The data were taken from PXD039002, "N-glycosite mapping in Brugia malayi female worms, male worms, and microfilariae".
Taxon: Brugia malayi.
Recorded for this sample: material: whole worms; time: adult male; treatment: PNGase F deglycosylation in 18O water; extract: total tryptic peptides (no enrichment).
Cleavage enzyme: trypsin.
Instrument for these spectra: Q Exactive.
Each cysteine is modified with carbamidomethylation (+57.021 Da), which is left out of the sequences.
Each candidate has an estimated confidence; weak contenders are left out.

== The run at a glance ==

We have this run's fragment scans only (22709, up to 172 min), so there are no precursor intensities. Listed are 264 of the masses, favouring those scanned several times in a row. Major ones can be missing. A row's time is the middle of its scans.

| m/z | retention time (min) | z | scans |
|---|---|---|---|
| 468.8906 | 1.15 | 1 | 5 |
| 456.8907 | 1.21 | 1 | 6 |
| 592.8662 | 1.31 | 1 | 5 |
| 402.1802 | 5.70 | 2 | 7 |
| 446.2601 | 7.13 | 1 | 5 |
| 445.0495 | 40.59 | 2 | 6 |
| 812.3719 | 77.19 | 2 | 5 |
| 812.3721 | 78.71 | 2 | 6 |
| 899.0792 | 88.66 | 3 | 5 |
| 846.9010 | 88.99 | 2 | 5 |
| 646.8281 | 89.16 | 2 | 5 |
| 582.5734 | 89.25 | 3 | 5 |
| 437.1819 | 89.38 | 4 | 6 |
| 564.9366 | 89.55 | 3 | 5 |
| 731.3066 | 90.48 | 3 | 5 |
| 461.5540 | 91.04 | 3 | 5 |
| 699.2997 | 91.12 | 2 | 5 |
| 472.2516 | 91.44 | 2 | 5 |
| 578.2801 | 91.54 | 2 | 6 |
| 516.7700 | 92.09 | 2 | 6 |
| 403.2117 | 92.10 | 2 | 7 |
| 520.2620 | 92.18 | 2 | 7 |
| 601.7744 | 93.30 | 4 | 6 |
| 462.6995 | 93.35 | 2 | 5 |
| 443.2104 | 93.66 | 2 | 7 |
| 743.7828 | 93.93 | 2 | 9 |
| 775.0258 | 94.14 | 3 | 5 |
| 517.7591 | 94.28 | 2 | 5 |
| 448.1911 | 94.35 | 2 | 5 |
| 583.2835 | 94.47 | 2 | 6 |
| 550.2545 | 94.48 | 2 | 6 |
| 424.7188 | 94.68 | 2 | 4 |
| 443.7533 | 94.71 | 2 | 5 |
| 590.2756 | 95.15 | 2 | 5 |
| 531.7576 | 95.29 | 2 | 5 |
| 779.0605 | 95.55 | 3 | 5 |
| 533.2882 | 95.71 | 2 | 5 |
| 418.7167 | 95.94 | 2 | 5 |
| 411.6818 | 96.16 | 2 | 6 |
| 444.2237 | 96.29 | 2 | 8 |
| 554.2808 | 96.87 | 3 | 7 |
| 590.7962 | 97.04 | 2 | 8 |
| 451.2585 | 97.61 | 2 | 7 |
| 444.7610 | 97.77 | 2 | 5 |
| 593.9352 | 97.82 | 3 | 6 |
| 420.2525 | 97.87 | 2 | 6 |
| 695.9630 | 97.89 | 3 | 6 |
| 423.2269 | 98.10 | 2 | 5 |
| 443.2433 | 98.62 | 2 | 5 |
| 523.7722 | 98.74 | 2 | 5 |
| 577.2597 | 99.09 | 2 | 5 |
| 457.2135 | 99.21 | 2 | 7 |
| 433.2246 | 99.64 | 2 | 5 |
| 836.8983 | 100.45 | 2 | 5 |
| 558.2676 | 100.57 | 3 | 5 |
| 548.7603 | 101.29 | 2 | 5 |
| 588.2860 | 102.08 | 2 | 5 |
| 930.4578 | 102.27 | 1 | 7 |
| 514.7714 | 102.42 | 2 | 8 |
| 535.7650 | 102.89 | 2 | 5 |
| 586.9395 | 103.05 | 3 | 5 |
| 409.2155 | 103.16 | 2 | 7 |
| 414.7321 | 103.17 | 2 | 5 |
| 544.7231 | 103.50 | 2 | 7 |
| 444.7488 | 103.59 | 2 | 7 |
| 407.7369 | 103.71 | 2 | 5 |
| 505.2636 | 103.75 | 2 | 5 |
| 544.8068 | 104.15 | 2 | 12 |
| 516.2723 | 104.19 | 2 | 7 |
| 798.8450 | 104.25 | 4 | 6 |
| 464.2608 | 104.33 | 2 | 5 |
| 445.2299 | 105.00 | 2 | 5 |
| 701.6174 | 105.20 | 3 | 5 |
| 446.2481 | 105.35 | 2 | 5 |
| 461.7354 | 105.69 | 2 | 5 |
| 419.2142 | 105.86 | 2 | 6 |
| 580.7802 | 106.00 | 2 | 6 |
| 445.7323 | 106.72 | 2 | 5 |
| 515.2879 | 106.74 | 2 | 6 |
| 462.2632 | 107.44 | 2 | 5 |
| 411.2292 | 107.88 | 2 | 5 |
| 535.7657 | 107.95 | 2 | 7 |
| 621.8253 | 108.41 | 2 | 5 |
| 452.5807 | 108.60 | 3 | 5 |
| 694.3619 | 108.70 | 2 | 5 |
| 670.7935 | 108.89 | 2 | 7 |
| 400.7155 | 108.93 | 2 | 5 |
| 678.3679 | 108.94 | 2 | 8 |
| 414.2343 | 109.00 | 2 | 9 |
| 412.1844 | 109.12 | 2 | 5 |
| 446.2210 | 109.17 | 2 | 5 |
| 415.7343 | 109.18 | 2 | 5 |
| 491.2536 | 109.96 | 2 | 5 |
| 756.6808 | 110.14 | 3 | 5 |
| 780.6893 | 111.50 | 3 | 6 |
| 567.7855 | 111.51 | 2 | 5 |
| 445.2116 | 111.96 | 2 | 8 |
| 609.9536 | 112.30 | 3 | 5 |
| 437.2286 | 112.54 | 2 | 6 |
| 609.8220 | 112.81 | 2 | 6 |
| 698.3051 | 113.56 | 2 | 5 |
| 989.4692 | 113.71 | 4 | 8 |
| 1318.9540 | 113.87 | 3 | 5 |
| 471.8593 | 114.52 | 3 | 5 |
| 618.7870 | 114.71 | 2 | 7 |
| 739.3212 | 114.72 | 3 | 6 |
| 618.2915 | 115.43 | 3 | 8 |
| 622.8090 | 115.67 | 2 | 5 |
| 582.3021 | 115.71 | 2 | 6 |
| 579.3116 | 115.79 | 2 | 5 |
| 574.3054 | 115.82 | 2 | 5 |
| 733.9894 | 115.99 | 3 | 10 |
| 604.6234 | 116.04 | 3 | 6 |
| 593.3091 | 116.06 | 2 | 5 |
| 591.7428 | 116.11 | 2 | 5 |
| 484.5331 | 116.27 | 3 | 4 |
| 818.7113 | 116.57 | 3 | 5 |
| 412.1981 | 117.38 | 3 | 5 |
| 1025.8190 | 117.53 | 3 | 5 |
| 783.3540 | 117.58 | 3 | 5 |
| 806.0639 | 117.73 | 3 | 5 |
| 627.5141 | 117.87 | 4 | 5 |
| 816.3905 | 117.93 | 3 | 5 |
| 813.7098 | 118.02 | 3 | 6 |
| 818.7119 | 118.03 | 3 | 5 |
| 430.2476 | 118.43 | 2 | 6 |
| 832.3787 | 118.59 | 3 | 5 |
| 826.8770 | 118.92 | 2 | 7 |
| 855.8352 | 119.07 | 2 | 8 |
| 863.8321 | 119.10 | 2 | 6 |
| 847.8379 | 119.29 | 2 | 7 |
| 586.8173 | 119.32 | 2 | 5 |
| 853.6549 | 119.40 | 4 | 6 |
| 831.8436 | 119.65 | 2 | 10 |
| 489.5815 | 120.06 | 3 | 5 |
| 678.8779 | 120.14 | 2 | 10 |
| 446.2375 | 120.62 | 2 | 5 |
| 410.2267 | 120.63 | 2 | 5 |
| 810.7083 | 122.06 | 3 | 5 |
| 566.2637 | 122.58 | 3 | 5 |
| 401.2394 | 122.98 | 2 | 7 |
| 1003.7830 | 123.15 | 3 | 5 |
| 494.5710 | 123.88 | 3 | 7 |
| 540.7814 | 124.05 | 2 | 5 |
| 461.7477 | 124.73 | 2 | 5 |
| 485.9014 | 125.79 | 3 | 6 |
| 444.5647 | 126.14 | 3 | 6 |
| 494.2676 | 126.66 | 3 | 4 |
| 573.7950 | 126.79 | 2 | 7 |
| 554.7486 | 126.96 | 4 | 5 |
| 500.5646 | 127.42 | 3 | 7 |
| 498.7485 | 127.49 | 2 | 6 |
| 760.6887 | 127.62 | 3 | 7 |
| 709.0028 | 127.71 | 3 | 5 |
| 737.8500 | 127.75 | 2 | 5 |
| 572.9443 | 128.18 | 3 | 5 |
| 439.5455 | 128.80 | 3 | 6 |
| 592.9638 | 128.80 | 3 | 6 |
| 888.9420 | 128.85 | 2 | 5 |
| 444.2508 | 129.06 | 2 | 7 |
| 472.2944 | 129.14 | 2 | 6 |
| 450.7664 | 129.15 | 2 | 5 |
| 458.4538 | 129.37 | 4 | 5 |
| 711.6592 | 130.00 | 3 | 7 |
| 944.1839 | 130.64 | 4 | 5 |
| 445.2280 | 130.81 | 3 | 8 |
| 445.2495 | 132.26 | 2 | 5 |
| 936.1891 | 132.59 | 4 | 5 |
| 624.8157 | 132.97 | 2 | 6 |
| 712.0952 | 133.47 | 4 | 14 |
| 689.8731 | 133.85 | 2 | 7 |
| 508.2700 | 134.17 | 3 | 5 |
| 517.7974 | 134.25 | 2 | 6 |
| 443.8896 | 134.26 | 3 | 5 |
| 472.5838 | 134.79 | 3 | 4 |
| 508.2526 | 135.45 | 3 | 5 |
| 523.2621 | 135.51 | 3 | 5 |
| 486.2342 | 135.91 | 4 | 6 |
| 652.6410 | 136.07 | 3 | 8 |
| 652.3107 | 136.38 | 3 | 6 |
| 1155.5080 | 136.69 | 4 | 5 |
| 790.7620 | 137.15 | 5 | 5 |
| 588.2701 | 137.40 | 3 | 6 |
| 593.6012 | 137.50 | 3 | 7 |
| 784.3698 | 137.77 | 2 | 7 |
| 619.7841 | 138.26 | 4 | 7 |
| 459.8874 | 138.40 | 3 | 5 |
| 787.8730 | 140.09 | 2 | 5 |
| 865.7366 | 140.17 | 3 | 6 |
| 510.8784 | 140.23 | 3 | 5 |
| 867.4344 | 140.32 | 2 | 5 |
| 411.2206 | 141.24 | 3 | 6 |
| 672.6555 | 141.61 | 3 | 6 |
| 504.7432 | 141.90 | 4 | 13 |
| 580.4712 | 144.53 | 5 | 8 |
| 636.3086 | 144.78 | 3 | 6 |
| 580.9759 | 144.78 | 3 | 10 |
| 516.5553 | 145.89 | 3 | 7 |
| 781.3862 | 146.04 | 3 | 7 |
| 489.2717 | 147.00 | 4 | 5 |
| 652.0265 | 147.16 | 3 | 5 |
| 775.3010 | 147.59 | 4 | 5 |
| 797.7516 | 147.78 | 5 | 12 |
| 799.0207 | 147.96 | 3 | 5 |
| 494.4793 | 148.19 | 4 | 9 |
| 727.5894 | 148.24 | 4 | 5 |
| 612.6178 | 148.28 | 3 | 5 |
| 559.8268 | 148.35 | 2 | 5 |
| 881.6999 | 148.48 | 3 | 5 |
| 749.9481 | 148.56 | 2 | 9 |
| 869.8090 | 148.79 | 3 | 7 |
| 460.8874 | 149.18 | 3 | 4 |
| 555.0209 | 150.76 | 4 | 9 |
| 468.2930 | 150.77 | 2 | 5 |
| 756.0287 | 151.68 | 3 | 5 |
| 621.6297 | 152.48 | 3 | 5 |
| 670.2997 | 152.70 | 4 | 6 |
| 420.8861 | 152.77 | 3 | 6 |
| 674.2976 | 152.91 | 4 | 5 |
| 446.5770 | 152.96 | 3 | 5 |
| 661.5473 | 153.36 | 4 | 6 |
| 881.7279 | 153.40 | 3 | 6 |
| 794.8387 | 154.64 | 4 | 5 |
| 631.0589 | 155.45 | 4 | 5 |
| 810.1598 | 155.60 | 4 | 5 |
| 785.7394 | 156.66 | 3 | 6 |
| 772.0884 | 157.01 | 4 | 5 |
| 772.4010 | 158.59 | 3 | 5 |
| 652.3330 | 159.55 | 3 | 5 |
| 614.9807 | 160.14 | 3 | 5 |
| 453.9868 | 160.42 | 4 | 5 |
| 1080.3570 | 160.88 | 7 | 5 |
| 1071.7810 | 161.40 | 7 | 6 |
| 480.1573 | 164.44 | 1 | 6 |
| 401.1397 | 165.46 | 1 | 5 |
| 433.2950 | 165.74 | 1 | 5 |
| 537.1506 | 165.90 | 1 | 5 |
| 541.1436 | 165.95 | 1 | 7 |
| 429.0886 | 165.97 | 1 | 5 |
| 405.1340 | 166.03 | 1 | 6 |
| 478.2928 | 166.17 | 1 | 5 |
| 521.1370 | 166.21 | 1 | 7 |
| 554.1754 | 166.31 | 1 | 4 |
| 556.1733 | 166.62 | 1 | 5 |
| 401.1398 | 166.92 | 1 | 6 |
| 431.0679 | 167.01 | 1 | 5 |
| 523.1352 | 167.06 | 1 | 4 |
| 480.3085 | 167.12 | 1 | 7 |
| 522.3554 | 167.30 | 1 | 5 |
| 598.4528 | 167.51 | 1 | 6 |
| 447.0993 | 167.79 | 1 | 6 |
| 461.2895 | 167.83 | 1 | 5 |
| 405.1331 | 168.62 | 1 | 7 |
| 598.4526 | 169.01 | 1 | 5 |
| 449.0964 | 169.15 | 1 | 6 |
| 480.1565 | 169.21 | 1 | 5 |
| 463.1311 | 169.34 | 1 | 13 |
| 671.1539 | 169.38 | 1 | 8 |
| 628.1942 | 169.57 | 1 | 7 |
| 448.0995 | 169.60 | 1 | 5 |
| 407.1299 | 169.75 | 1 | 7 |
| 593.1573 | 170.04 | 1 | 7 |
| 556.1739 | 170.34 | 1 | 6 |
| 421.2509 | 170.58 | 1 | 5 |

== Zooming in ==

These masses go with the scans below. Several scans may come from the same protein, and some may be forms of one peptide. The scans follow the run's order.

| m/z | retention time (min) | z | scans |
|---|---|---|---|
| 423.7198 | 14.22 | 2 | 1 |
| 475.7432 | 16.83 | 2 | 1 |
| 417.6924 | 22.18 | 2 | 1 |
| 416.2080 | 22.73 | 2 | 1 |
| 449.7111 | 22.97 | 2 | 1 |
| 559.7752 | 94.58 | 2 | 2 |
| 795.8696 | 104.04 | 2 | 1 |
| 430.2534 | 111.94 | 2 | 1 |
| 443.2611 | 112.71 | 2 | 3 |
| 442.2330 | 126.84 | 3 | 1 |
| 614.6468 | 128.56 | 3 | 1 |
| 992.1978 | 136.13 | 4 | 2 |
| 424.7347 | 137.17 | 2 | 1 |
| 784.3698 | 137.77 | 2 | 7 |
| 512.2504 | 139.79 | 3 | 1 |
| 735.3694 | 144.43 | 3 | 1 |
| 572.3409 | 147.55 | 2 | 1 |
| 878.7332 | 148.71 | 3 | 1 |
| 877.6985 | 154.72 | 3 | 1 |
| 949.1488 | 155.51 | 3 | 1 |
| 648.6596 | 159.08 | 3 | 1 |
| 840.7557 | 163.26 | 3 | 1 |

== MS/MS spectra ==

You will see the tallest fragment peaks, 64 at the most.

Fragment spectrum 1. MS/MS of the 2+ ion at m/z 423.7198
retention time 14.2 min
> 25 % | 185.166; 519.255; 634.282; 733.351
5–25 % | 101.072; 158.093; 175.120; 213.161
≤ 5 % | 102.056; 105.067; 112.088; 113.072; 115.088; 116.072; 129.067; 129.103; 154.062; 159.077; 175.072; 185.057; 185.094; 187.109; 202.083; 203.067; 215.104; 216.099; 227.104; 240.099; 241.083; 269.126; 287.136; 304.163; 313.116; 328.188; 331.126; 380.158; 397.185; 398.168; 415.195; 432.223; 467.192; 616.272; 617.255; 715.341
Potential peptides:
#1 IVDSQER	firm, 99%
Peak annotations: y1 (175.12); y2 (304.16); y3 (432.22); y4 (519.26); y5 (634.28); y6 (733.35); b2 (213.16); b3 (328.19); y1-NH3 (158.09); y2-NH3 (287.14); y3-NH3 (415.20); y5-H2O (616.27); y5-NH3 (617.26); y6-H2O (715.34); a2 (185.17); int. DS-CO (175.07); int. DS-H2O (185.06); int. VD-CO (187.11); int. DS (203.07); int. VD (215.10); int. SQ (216.10); int. DSQ-H2O (313.12); int. DSQ (331.13); immonium Q (101.07); immonium E (102.06); immonium R-NH3 (112.09)

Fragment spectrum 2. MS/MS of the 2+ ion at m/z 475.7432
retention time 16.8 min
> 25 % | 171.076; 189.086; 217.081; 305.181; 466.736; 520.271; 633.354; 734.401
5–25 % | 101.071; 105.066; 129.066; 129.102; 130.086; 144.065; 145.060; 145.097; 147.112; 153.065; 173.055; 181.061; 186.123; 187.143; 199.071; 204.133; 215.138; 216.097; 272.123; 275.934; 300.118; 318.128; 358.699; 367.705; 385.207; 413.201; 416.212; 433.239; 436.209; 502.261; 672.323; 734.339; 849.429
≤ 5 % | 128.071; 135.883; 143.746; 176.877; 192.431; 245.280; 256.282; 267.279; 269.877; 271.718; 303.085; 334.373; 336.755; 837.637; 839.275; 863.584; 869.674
Potential peptides:
#1 TDTISQTGK	firm, 99%
Peak annotations: y1 (147.11); y2 (204.13); y3 (305.18); y4 (433.24); y5 (520.27); y6 (633.35); y7 (734.40); y7++ (367.71); y8 (849.43); b2 (217.08); b3 (318.13); y1-H2O (129.10); y1-NH3 (130.09); y2-H2O (186.12); y4-NH3 (416.21); y5-H2O (502.26); y7-H2O++ (358.70); b2-H2O (199.07); b3-H2O (300.12); b4-H2O (413.20); a2 (189.09); precursor-H2O++ (466.74); int. TI-CO (187.14); int. TI (215.14); int. SQ (216.10); immonium Q (101.07)

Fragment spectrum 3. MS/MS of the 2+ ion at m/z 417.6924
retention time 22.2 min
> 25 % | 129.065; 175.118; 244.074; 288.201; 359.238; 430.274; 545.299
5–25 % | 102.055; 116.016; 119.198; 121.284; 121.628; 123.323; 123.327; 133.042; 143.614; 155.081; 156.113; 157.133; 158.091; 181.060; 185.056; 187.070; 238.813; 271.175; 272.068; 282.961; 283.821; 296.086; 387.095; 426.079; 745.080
Potential peptides:
#1 ECDAALR	good, 95%
Peak annotations: y1 (175.12); y2 (288.20); y3 (359.24); y4 (430.27); y5 (545.30); y1-NH3 (158.09); y2-NH3 (271.18); b2-H2O (272.07); b3-H2O (387.10); a1 (102.06); int. DA (187.07); immonium C(cam) (133.04)

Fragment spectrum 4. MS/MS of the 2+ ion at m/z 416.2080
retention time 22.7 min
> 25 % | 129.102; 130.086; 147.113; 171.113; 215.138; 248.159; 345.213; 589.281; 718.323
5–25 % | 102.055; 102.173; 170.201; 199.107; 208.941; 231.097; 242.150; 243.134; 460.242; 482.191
Potential peptides:
#1 LEEDPTK	firm, 99%
Peak annotations: y1 (147.11); y2 (248.16); y3 (345.21); y4 (460.24); y5 (589.28); y6 (718.32); b2 (243.13); y1-H2O (129.10); y1-NH3 (130.09); a2 (215.14); int. PT-CO (171.11); int. PT (199.11); immonium E (102.06)

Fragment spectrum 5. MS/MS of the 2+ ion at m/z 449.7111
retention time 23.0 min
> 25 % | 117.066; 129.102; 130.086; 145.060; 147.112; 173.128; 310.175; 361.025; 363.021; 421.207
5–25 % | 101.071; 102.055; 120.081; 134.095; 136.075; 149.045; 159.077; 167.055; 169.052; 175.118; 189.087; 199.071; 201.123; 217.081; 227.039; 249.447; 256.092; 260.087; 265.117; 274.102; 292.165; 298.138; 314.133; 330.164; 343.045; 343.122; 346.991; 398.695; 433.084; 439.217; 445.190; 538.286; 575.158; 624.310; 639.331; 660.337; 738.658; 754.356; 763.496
Potential peptides:
#1 SGDTVEYK	firm, 99%
Peak annotations: y1 (147.11); y2 (310.18); y3 (439.22); y4 (538.29); y5 (639.33); y6 (754.36); b2 (145.06); b3 (260.09); y1-H2O (129.10); y1-NH3 (130.09); y2-H2O (292.17); y3-H2O (421.21); b4-H2O (343.12); a2 (117.07); int. TV-CO (173.13); int. DT-CO (189.09); int. DT-H2O (199.07); int. TV (201.12); int. DT (217.08); int. GDT-H2O (256.09); int. GDT (274.10); int. TVE (330.16); int. DTVE (445.19); immonium E (102.06); immonium Y (136.08)

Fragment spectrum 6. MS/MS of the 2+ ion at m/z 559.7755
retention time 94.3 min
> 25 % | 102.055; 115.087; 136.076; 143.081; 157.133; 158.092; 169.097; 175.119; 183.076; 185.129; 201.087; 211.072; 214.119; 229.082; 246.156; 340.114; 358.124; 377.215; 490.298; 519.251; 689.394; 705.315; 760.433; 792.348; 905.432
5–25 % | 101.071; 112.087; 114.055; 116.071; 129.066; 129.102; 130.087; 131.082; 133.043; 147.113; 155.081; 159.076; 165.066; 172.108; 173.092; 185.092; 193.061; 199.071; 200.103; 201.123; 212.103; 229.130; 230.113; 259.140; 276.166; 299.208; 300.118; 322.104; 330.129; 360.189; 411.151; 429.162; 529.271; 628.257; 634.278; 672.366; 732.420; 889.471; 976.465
Potential peptides:
#1 AAALSADSADAR	firm, 99%
Peak annotations: y1 (175.12); y2 (246.16); y5 (519.25); y6 (634.28); y7 (705.32); y8 (792.35); y9 (905.43); y10 (976.47); b2 (143.08); b3 (214.12); y1-NH3 (158.09); y2-NH3 (229.13); a2 (115.09); immonium R-NH3 (112.09)

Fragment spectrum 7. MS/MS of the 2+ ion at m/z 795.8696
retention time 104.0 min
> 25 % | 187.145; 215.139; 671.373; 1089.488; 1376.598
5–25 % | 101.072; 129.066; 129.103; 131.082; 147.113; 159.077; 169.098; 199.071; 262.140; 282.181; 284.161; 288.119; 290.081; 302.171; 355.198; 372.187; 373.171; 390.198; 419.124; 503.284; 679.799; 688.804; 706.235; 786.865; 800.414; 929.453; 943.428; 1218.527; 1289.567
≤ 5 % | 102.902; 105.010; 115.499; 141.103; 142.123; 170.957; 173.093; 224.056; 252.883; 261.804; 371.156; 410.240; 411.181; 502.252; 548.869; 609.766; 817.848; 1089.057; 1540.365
Potential peptides:
#1 TISAECEEPALQDK	firm, 99%
Peak annotations: y1 (147.11); y2 (262.14); y3 (390.20); y4 (503.28); y6 (671.37); y7 (800.41); y8 (929.45); y9 (1089.49); y10 (1218.53); y10++ (609.77); y11 (1289.57); y12 (1376.60); y12++ (688.80); b2 (215.14); b3 (302.17); b5 (502.25); y1-H2O (129.10); y3-H2O (372.19); y3-NH3 (373.17); y12-H2O++ (679.80); b3-H2O (284.16); b4-H2O (355.20); a2 (187.15); precursor-H2O++ (786.87); int. SA-CO (131.08); int. PA-CO (141.10); int. SA (159.08); int. PA (169.10); int. PAL (282.18); int. SAE (288.12); int. EC (290.08); int. PALQ (410.24); int. ECE (419.12); immonium Q (101.07)

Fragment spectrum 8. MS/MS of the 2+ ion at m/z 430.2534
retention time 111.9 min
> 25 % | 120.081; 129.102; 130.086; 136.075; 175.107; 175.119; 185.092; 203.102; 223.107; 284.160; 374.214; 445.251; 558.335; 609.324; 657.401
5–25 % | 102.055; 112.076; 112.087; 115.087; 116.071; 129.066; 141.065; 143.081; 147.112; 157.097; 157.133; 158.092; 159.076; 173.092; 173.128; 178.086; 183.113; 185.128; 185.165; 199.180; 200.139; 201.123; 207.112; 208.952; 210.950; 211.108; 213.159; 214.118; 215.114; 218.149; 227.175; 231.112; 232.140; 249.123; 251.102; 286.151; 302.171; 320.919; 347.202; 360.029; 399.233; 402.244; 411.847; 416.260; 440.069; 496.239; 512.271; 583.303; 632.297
Potential peptides:
#1 TTVLAAAGR	firm, 99%
Peak annotations: y1 (175.12); y2 (232.14); y4 (374.21); y5 (445.25); y6 (558.34); y7 (657.40); b2 (203.10); b3 (302.17); y1-NH3 (158.09); y2-NH3 (215.11); y3-NH3 (286.15); b2-H2O (185.09); b3-H2O (284.16); a2 (175.11); int. AA-CO (115.09); int. AG (129.07); int. AA (143.08); int. LA-CO (157.13); int. TV-CO (173.13); int. TV-H2O (183.11); int. LA (185.13); int. VL-CO (185.17); int. TV (201.12); int. VL (213.16); int. AAA (214.12); immonium R-NH3 (112.09)

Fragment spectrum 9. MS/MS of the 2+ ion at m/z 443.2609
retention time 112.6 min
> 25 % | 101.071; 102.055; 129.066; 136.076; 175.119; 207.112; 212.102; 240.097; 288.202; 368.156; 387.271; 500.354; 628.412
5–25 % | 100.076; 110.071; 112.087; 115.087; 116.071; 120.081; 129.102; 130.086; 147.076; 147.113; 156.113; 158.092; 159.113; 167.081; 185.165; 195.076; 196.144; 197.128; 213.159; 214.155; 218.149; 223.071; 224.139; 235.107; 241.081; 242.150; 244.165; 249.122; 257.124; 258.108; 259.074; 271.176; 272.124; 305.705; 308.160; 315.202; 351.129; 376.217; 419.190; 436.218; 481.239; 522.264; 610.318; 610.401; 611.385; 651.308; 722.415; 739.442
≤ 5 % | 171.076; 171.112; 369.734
Potential peptides: unidentified

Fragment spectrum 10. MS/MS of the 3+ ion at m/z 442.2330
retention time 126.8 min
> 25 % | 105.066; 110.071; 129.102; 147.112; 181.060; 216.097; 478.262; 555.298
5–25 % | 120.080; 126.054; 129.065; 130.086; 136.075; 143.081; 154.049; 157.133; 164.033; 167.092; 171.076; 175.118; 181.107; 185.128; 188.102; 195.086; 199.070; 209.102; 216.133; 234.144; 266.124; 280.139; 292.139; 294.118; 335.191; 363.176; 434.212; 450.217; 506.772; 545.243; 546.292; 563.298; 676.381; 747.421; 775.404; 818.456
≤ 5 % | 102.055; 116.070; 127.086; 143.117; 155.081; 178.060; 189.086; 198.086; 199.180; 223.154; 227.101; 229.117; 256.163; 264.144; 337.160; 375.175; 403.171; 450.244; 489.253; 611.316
Potential peptides:
#1 SQPGHAAIIDTSK	firm, 99%
Peak annotations: y1 (147.11); y2 (234.14); y3 (335.19); y4 (450.22); y5 (563.30); y6 (676.38); y7 (747.42); y8 (818.46); y9++ (478.26); y10++ (506.77); y11++ (555.30); b2 (216.10); y1-H2O (129.10); y1-NH3 (130.09); y2-H2O (216.13); y11-H2O++ (546.29); b2-H2O (198.09); b2-NH3 (199.07); a2 (188.10); int. PG-CO (127.09); int. AA (143.08); int. PG (155.08); int. AI-CO (157.13); int. GH-CO (167.09); int. TS-H2O (171.08); int. HA-CO (181.11); int. AI (185.13); int. TS (189.09); int. GH (195.09); int. HA (209.10); int. ID (229.12); int. AAI (256.16); int. GHA (266.12); int. HAA (280.14); int. PGH (292.14); int. GHAA (337.16); int. PGHA (363.18); int. PGHAA (434.21); immonium H (110.07)

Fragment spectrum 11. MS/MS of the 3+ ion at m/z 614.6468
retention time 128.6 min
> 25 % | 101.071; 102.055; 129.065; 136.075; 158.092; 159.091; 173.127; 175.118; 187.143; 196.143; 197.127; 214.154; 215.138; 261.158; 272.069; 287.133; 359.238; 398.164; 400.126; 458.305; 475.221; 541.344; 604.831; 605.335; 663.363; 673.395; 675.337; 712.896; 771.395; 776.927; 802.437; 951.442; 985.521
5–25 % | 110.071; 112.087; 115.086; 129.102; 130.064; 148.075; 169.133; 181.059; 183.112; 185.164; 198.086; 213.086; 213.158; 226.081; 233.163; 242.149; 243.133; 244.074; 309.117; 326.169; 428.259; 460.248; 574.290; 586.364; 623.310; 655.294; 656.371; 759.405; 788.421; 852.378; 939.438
Potential peptides:
#1 ECQVRPQAAESQVALR	firm, 99%
Peak annotations: y1 (175.12); y3 (359.24); y4 (458.31); y5 (586.36); y6 (673.40); y7 (802.44); y12++ (663.36); y13++ (712.90); y14++ (776.93); y1-NH3 (158.09); y6-NH3 (656.37); b2-H2O (272.07); b3-H2O (400.13); b5-H2O (655.29); b8-H2O (951.44); a1 (102.06); immonium Q (101.07); immonium R-NH3 (112.09)

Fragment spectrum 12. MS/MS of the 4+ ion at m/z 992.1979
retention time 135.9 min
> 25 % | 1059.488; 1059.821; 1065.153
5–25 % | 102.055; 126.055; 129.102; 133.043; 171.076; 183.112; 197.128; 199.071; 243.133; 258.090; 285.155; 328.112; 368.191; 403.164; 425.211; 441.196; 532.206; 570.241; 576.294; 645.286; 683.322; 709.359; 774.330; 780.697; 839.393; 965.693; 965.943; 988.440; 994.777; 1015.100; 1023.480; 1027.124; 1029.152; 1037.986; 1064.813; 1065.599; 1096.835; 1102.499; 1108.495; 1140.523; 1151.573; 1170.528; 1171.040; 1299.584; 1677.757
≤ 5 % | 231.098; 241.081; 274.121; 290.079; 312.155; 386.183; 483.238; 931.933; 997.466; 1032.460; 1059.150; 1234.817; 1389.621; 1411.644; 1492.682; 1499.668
Potential peptides: no reliable match

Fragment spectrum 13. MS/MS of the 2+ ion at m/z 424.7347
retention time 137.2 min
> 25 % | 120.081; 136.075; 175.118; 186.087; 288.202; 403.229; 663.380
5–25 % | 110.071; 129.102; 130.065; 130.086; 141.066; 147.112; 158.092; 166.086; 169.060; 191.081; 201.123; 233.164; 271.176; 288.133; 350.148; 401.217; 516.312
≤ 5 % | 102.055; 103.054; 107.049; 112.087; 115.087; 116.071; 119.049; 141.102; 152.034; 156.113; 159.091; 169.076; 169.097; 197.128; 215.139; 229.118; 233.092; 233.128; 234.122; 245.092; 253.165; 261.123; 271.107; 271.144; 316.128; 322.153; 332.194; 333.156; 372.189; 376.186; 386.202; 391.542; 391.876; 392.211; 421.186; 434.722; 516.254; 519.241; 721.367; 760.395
Potential peptides:
#1 ANFLDLR	firm, 99%
Peak annotations: y1 (175.12); y2 (288.20); y3 (403.23); y4 (516.31); y5 (663.38); y5++ (332.19); b2 (186.09); b3 (333.16); y2-NH3 (271.18); y3-NH3 (386.20); y6-NH3 (760.40); b2-NH3 (169.06); b3-NH3 (316.13); a2 (158.09); int. LD-CO (201.12); int. LD (229.12); int. FLD (376.19); immonium R-NH3 (112.09); immonium F (120.08)

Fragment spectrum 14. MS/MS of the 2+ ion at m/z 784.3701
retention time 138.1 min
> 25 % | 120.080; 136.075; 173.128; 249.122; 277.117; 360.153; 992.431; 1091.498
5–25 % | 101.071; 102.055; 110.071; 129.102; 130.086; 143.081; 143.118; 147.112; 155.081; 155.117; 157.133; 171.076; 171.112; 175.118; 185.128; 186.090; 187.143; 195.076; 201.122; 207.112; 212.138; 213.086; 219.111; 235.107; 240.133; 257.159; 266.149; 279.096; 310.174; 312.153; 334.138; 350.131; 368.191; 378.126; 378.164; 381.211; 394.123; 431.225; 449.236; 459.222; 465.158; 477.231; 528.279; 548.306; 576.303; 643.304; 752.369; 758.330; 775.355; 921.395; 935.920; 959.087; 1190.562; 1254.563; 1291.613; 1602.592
Potential peptides:
#1 FETVVAYDDFAYK	firm, 99%
Peak annotations: y1 (147.11); y2 (310.17); y3 (381.21); y4 (528.28); y5 (643.30); y6 (758.33); y7 (921.40); y8 (992.43); y9 (1091.50); y10 (1190.56); y11 (1291.61); b2 (277.12); b3 (378.16); b4 (477.23); b5 (576.30); y1-H2O (129.10); y1-NH3 (130.09); b3-H2O (360.15); b4-H2O (459.22); a2 (249.12); a4 (449.24); a5 (548.31); precursor-H2O++ (775.36); int. VA-CO (143.12); int. VA (171.11); int. TV-CO (173.13); int. TV (201.12); int. AY-CO (207.11); int. FA (219.11); int. AY (235.11); int. YD (279.10); int. DFA (334.14); int. AYD (350.13); int. DDF (378.13); int. YDD (394.12); int. AYDD (465.16); immonium E (102.06); immonium F (120.08); immonium Y (136.08)

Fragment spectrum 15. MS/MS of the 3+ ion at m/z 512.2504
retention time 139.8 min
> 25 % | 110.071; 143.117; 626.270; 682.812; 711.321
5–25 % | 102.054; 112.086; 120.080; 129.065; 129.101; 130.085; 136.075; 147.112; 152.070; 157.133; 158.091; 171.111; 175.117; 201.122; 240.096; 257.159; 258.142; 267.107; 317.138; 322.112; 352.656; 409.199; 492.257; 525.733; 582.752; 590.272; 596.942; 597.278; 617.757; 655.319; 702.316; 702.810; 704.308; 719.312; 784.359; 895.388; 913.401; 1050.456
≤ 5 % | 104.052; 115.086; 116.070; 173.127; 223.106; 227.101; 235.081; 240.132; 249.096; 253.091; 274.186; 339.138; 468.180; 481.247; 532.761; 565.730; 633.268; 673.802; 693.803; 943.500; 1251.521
Potential peptides:
#1 IGISNHEEYSMVR	firm, 99%
Peak annotations: y1 (175.12); y2 (274.19); y4 (492.26); y5 (655.32); y6 (784.36); y7 (913.40); y8 (1050.46); y8++ (525.73); y9++ (582.75); y10 (1251.52); y10++ (626.27); y11++ (682.81); y12++ (711.32); b2 (171.11); y1-NH3 (158.09); y2-NH3 (257.16); y7-H2O (895.39); y10-NH3++ (617.76); y11-H2O++ (673.80); y12-H2O++ (702.32); y12-NH3++ (702.81); a2 (143.12); int. IS-CO (173.13); int. IS (201.12); int. GIS-H2O (240.13); int. HE-H2O (249.10); int. GIS (258.14); int. HE (267.11); int. SNH (339.14); int. SNHE (468.18); immonium E (102.05); immonium M (104.05); immonium H (110.07); immonium R-NH3 (112.09); immonium Y (136.08)
Apparently also in the isolation window: SEHHAAALEDEAQK (3+), giving y1 (147.11); y5 (590.27); b6 (633.27); b7 (704.31); y6 (719.31)

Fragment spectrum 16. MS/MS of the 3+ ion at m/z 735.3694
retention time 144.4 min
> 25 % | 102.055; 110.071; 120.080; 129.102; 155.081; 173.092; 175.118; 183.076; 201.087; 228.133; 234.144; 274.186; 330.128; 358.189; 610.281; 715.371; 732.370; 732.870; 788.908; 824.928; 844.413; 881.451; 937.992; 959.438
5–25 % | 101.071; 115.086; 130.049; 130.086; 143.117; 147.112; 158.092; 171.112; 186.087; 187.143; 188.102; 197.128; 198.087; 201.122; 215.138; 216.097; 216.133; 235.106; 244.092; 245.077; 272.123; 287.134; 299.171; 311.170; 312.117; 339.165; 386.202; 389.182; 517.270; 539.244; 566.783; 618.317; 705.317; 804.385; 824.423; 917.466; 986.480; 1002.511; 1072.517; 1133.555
Potential peptides:
#1 VGDFSQAVINTLDEPTNEVR	firm, 99%
Peak annotations: y1 (175.12); y2 (274.19); y4 (517.27); y5 (618.32); y6 (715.37); y6++ (358.19); y7 (844.41); y8 (959.44); y9 (1072.52); b3 (272.12); b7 (705.32); b8 (804.39); b9 (917.47); y1-NH3 (158.09); y3-NH3 (386.20); a2 (129.10); int. SQA (287.13); int. QAV (299.17); immonium Q (101.07); immonium E (102.06); immonium F (120.08)

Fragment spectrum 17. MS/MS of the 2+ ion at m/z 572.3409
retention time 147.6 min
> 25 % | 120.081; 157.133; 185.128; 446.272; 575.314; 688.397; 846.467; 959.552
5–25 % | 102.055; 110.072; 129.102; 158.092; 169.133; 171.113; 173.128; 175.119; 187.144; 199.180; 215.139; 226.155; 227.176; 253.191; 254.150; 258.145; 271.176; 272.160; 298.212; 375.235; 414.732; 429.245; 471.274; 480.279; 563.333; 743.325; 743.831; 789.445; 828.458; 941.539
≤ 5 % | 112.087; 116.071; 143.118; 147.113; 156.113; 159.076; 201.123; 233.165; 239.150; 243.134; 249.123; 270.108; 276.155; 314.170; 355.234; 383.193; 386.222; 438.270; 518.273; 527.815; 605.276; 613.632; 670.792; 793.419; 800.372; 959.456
Potential peptides:
#1 ALIGTIEASIR	firm, 99%
Peak annotations: y1 (175.12); y3 (375.24); y4 (446.27); y5 (575.31); y6 (688.40); y7 (789.45); y8 (846.47); y9 (959.55); y9++ (480.28); b2 (185.13); b3 (298.21); b4 (355.23); y1-NH3 (158.09); y2-NH3 (271.18); y4-NH3 (429.25); y7-H2O++ (386.22); y8-H2O (828.46); y8-H2O++ (414.73); y9-H2O (941.54); y9-H2O++ (471.27); y10-H2O++ (527.82); b5-H2O (438.27); a2 (157.13); precursor-H2O++ (563.33); int. IG-CO (143.12); int. GT (159.08); int. IG (171.11); int. SI-CO (173.13); int. TI-CO (187.14); int. LI-CO (199.18); int. SI (201.12); int. TI (215.14); int. LI (227.18); int. IE (243.13); int. IGT-H2O (254.15); int. IGT (272.16); int. IEA (314.17); immonium E (102.06); immonium R-NH3 (112.09)

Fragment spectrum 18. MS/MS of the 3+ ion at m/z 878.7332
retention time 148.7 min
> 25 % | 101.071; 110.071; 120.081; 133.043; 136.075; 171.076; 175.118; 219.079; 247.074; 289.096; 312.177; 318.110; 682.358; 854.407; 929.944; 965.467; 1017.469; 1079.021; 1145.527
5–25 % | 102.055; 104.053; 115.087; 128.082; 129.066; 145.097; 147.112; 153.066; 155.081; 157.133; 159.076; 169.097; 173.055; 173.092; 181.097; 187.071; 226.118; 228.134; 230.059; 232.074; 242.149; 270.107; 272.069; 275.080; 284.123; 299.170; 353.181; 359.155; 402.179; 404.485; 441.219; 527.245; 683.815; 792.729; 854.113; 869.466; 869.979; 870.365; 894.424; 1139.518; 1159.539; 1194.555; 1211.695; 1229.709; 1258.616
Potential peptides:
#1 DMACNLAALQCQIQYGDLQEHR	firm, 99%
Peak annotations: y1 (175.12); y2 (312.18); y3 (441.22); y5 (682.36); y7 (854.41); y8 (1017.47); y9 (1145.53); y10 (1258.62); y14++ (894.42); y15++ (929.94); y16++ (965.47); y18++ (1079.02); y20++ (1194.56); b2 (247.07); b3 (318.11); a2 (219.08); int. GD (173.06); int. NL (228.13); int. AC (232.07); int. LQ (242.15); int. CN (275.08); int. QC (289.10); int. NLA (299.17); int. LQC (402.18); immonium Q (101.07); immonium E (102.06); immonium M (104.05); immonium H (110.07); immonium C(cam) (133.04); immonium Y (136.08)

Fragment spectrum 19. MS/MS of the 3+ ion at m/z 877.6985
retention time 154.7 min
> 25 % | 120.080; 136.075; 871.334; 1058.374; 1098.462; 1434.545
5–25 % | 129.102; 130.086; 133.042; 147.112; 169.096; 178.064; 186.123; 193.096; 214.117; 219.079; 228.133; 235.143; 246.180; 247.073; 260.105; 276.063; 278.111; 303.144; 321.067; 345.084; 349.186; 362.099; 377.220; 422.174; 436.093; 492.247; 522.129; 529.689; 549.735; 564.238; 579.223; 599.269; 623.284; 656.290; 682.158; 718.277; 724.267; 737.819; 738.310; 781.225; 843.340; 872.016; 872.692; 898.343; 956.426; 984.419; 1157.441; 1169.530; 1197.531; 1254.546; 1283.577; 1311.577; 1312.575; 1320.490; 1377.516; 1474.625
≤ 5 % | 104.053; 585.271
Potential peptides:
#1 YREDCFINVGGYVCCDMDMVK	firm, 99%
Peak annotations: y1 (147.11); y2 (246.18); y3 (377.22); y4 (492.25); y5 (623.28); y6 (738.31); y7 (898.34); y8 (1058.37); y8++ (529.69); y9 (1157.44); y9++ (579.22); y11 (1377.52); y12 (1434.55); b4 (564.24); b5 (724.27); b6 (871.33); b7 (984.42); b8 (1098.46); b8++ (549.74); b9 (1197.53); b9++ (599.27); b10 (1254.55); b11 (1311.58); b11++ (656.29); b12 (1474.63); b12++ (737.82); y1-H2O (129.10); y1-NH3 (130.09); b2-NH3 (303.14); a6 (843.34); a7 (956.43); a9 (1169.53); a11 (1283.58); precursor-NH3+++ (872.02); int. NV-CO (186.12); int. NV (214.12); int. DM-CO (219.08); int. IN (228.13); int. DM (247.07); int. VC (260.11); int. DC (276.06); int. GGY (278.11); int. CC (321.07); int. DMD (362.10); int. CCD (436.09); int. CDMD (522.13); immonium M (104.05); immonium F (120.08); immonium C(cam) (133.04); immonium Y (136.08); b11 isotope (1312.58)

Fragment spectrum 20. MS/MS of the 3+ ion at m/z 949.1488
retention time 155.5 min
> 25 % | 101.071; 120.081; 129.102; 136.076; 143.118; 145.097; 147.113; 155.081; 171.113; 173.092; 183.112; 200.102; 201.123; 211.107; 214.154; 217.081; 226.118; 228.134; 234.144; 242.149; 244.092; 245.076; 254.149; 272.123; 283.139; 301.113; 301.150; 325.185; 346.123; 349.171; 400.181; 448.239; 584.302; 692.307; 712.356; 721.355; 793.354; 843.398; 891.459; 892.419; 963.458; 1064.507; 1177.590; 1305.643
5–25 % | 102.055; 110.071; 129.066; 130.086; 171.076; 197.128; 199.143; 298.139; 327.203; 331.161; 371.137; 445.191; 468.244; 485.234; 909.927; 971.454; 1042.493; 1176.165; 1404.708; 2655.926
Potential peptides:
#1 VGDQLAQMGAATAQVVQLTAVTDEVDSK	firm, 99%
Peak annotations: y1 (147.11); y2 (234.14); y3 (349.17); y4 (448.24); y6 (692.31); y7 (793.35); y8 (892.42); y9 (963.46); y10 (1064.51); y11 (1177.59); y12 (1305.64); y13 (1404.71); b3 (272.12); b4 (400.18); b6 (584.30); b7 (712.36); b8 (843.40); b10 (971.45); b11 (1042.49); y1-NH3 (130.09); y3-H2O (331.16); a2 (129.10); int. GAA (200.10); int. TAQ-H2O (283.14); int. GDQ (301.11); int. TAQ (301.15); int. QVV (327.20); int. TDE (346.12); int. VTDE (445.19); immonium Q (101.07); immonium E (102.06)

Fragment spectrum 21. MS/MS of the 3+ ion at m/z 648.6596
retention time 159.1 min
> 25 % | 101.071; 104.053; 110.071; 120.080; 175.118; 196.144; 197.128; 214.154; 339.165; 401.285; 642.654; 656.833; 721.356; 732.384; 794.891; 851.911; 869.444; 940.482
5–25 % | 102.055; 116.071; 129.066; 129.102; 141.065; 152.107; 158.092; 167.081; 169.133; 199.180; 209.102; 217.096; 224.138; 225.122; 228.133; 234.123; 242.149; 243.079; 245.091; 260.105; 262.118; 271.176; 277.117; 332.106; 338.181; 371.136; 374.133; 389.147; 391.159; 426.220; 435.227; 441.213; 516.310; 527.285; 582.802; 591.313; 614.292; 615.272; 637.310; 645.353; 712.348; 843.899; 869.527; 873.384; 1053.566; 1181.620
Potential peptides:
#1 QLNFEMQLAHSEDLIR	firm, 99%
Peak annotations: y1 (175.12); y3 (401.29); y4 (516.31); y5 (645.35); y6 (732.38); y7 (869.44); y7++ (435.23); y8 (940.48); y9 (1053.57); y9++ (527.29); y10 (1181.62); y10++ (591.31); y11++ (656.83); y12++ (721.36); y13++ (794.89); y14++ (851.91); b2 (242.15); y1-NH3 (158.09); y2-NH3 (271.18); y7-H2O++ (426.22); y10-NH3++ (582.80); y12-H2O++ (712.35); b2-H2O (224.14); b2-NH3 (225.12); b3-H2O (338.18); b3-NH3 (339.17); b5-H2O (614.29); b5-NH3 (615.27); b7-H2O (873.38); a1 (101.07); a2 (214.15); precursor-H2O+++ (642.65); int. AH (209.10); int. LN (228.13); int. NF-CO (234.12); int. MQ (260.11); int. NF (262.12); int. FE (277.12); int. SED (332.11); int. EMQ-H2O (371.14); int. EMQ (389.15); int. NFE (391.16); immonium E (102.06); immonium M (104.05); immonium H (110.07); immonium F (120.08)

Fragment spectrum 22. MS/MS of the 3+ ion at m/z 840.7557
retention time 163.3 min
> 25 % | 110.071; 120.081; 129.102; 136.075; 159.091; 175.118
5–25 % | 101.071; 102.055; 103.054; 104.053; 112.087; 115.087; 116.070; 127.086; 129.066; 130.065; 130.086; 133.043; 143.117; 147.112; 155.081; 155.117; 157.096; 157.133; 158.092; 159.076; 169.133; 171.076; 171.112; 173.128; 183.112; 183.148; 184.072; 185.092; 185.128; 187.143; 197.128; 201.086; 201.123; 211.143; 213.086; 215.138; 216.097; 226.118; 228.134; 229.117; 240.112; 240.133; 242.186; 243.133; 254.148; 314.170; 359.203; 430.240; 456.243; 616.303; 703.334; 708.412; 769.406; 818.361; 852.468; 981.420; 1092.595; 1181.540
Potential peptides:
#1 ALEAAIEAISQEISLYDSGEAPSR	firm, 99%
Peak annotations: y1 (175.12); y3 (359.20); y4 (430.24); y6 (616.30); y7 (703.33); y8 (818.36); y9 (981.42); y11 (1181.54); b2 (185.13); b3 (314.17); b5 (456.24); b8 (769.41); y1-NH3 (158.09); a2 (157.13); immonium Q (101.07); immonium E (102.06); immonium R-NH3 (112.09); immonium Y (136.08)

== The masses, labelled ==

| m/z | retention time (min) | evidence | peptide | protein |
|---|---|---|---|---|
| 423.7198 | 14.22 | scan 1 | IVDSQER | bma-tln-1 |
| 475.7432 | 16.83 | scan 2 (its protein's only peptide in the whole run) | TDTISQTGK | Major sperm protein (A0A4E9FRS2) (rests on one peptide) |
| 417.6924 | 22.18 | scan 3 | ECDAALR | bma-tln-1 |
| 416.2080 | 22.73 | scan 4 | LEEDPTK | bma-tln-1 |
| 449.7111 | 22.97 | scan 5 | SGDTVEYK | bma-tln-1 |
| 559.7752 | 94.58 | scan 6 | AAALSADSADAR | bma-tln-1 |
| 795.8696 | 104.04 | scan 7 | TISAECEEPALQDK | bma-tln-1 |
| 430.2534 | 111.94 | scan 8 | TTVLAAAGR | bma-tln-1 |
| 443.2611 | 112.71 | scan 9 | unknown | - |
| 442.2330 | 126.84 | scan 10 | SQPGHAAIIDTSK | bma-tln-1 |
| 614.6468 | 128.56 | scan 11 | ECQVRPQAAESQVALR | bma-tln-1 |
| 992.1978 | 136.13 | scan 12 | unknown | - |
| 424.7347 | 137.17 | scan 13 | ANFLDLR | bma-tln-1 |
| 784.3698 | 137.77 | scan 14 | FETVVAYDDFAYK | Bm3994 (A0A0J9XV85) |
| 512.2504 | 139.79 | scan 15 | IGISNHEEYSMVR | bma-tln-1 |
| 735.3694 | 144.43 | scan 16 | VGDFSQAVINTLDEPTNEVR | bma-tln-1 |
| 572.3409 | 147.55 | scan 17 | ALIGTIEASIR | bma-tln-1 |
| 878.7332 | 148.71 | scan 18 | DMACNLAALQCQIQYGDLQEHR | bma-tln-1 |
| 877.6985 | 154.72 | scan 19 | YREDCFINVGGYVCCDMDMVK | Bm3994 (A0A0J9XV85) |
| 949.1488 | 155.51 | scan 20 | VGDQLAQMGAATAQVVQLTAVTDEVDSK | bma-tln-1 |
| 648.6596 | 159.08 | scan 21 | QLNFEMQLAHSEDLIR | bma-tln-1 |
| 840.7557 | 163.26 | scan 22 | ALEAAIEAISQEISLYDSGEAPSR | bma-tln-1 |

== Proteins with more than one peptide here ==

- Scans 1, 3, 4, 5, 6, 7, 8, 10, 11, 13, 15, 16, 17, 18, 20, 21 and 22: 17 peptides of BMA-TLN-1, isoform a (bma-tln-1, A0A0J9Y905). These scans cover residues 58-64, 81-88, 125-137, 251-272, 275-281, 511-517, 521-531, 572-599, 661-689, 715-728, 905-920, 1074-1089, 1371-1377, 1463-1475, 2150-2173 and 2227-2238 of its 2542 residues.
- Scans 14 and 19: 2 peptides of Bm3994 (Bm3994, A0A0J9XV85). These scans cover residues 21-41 and 71-83 of its 103 residues.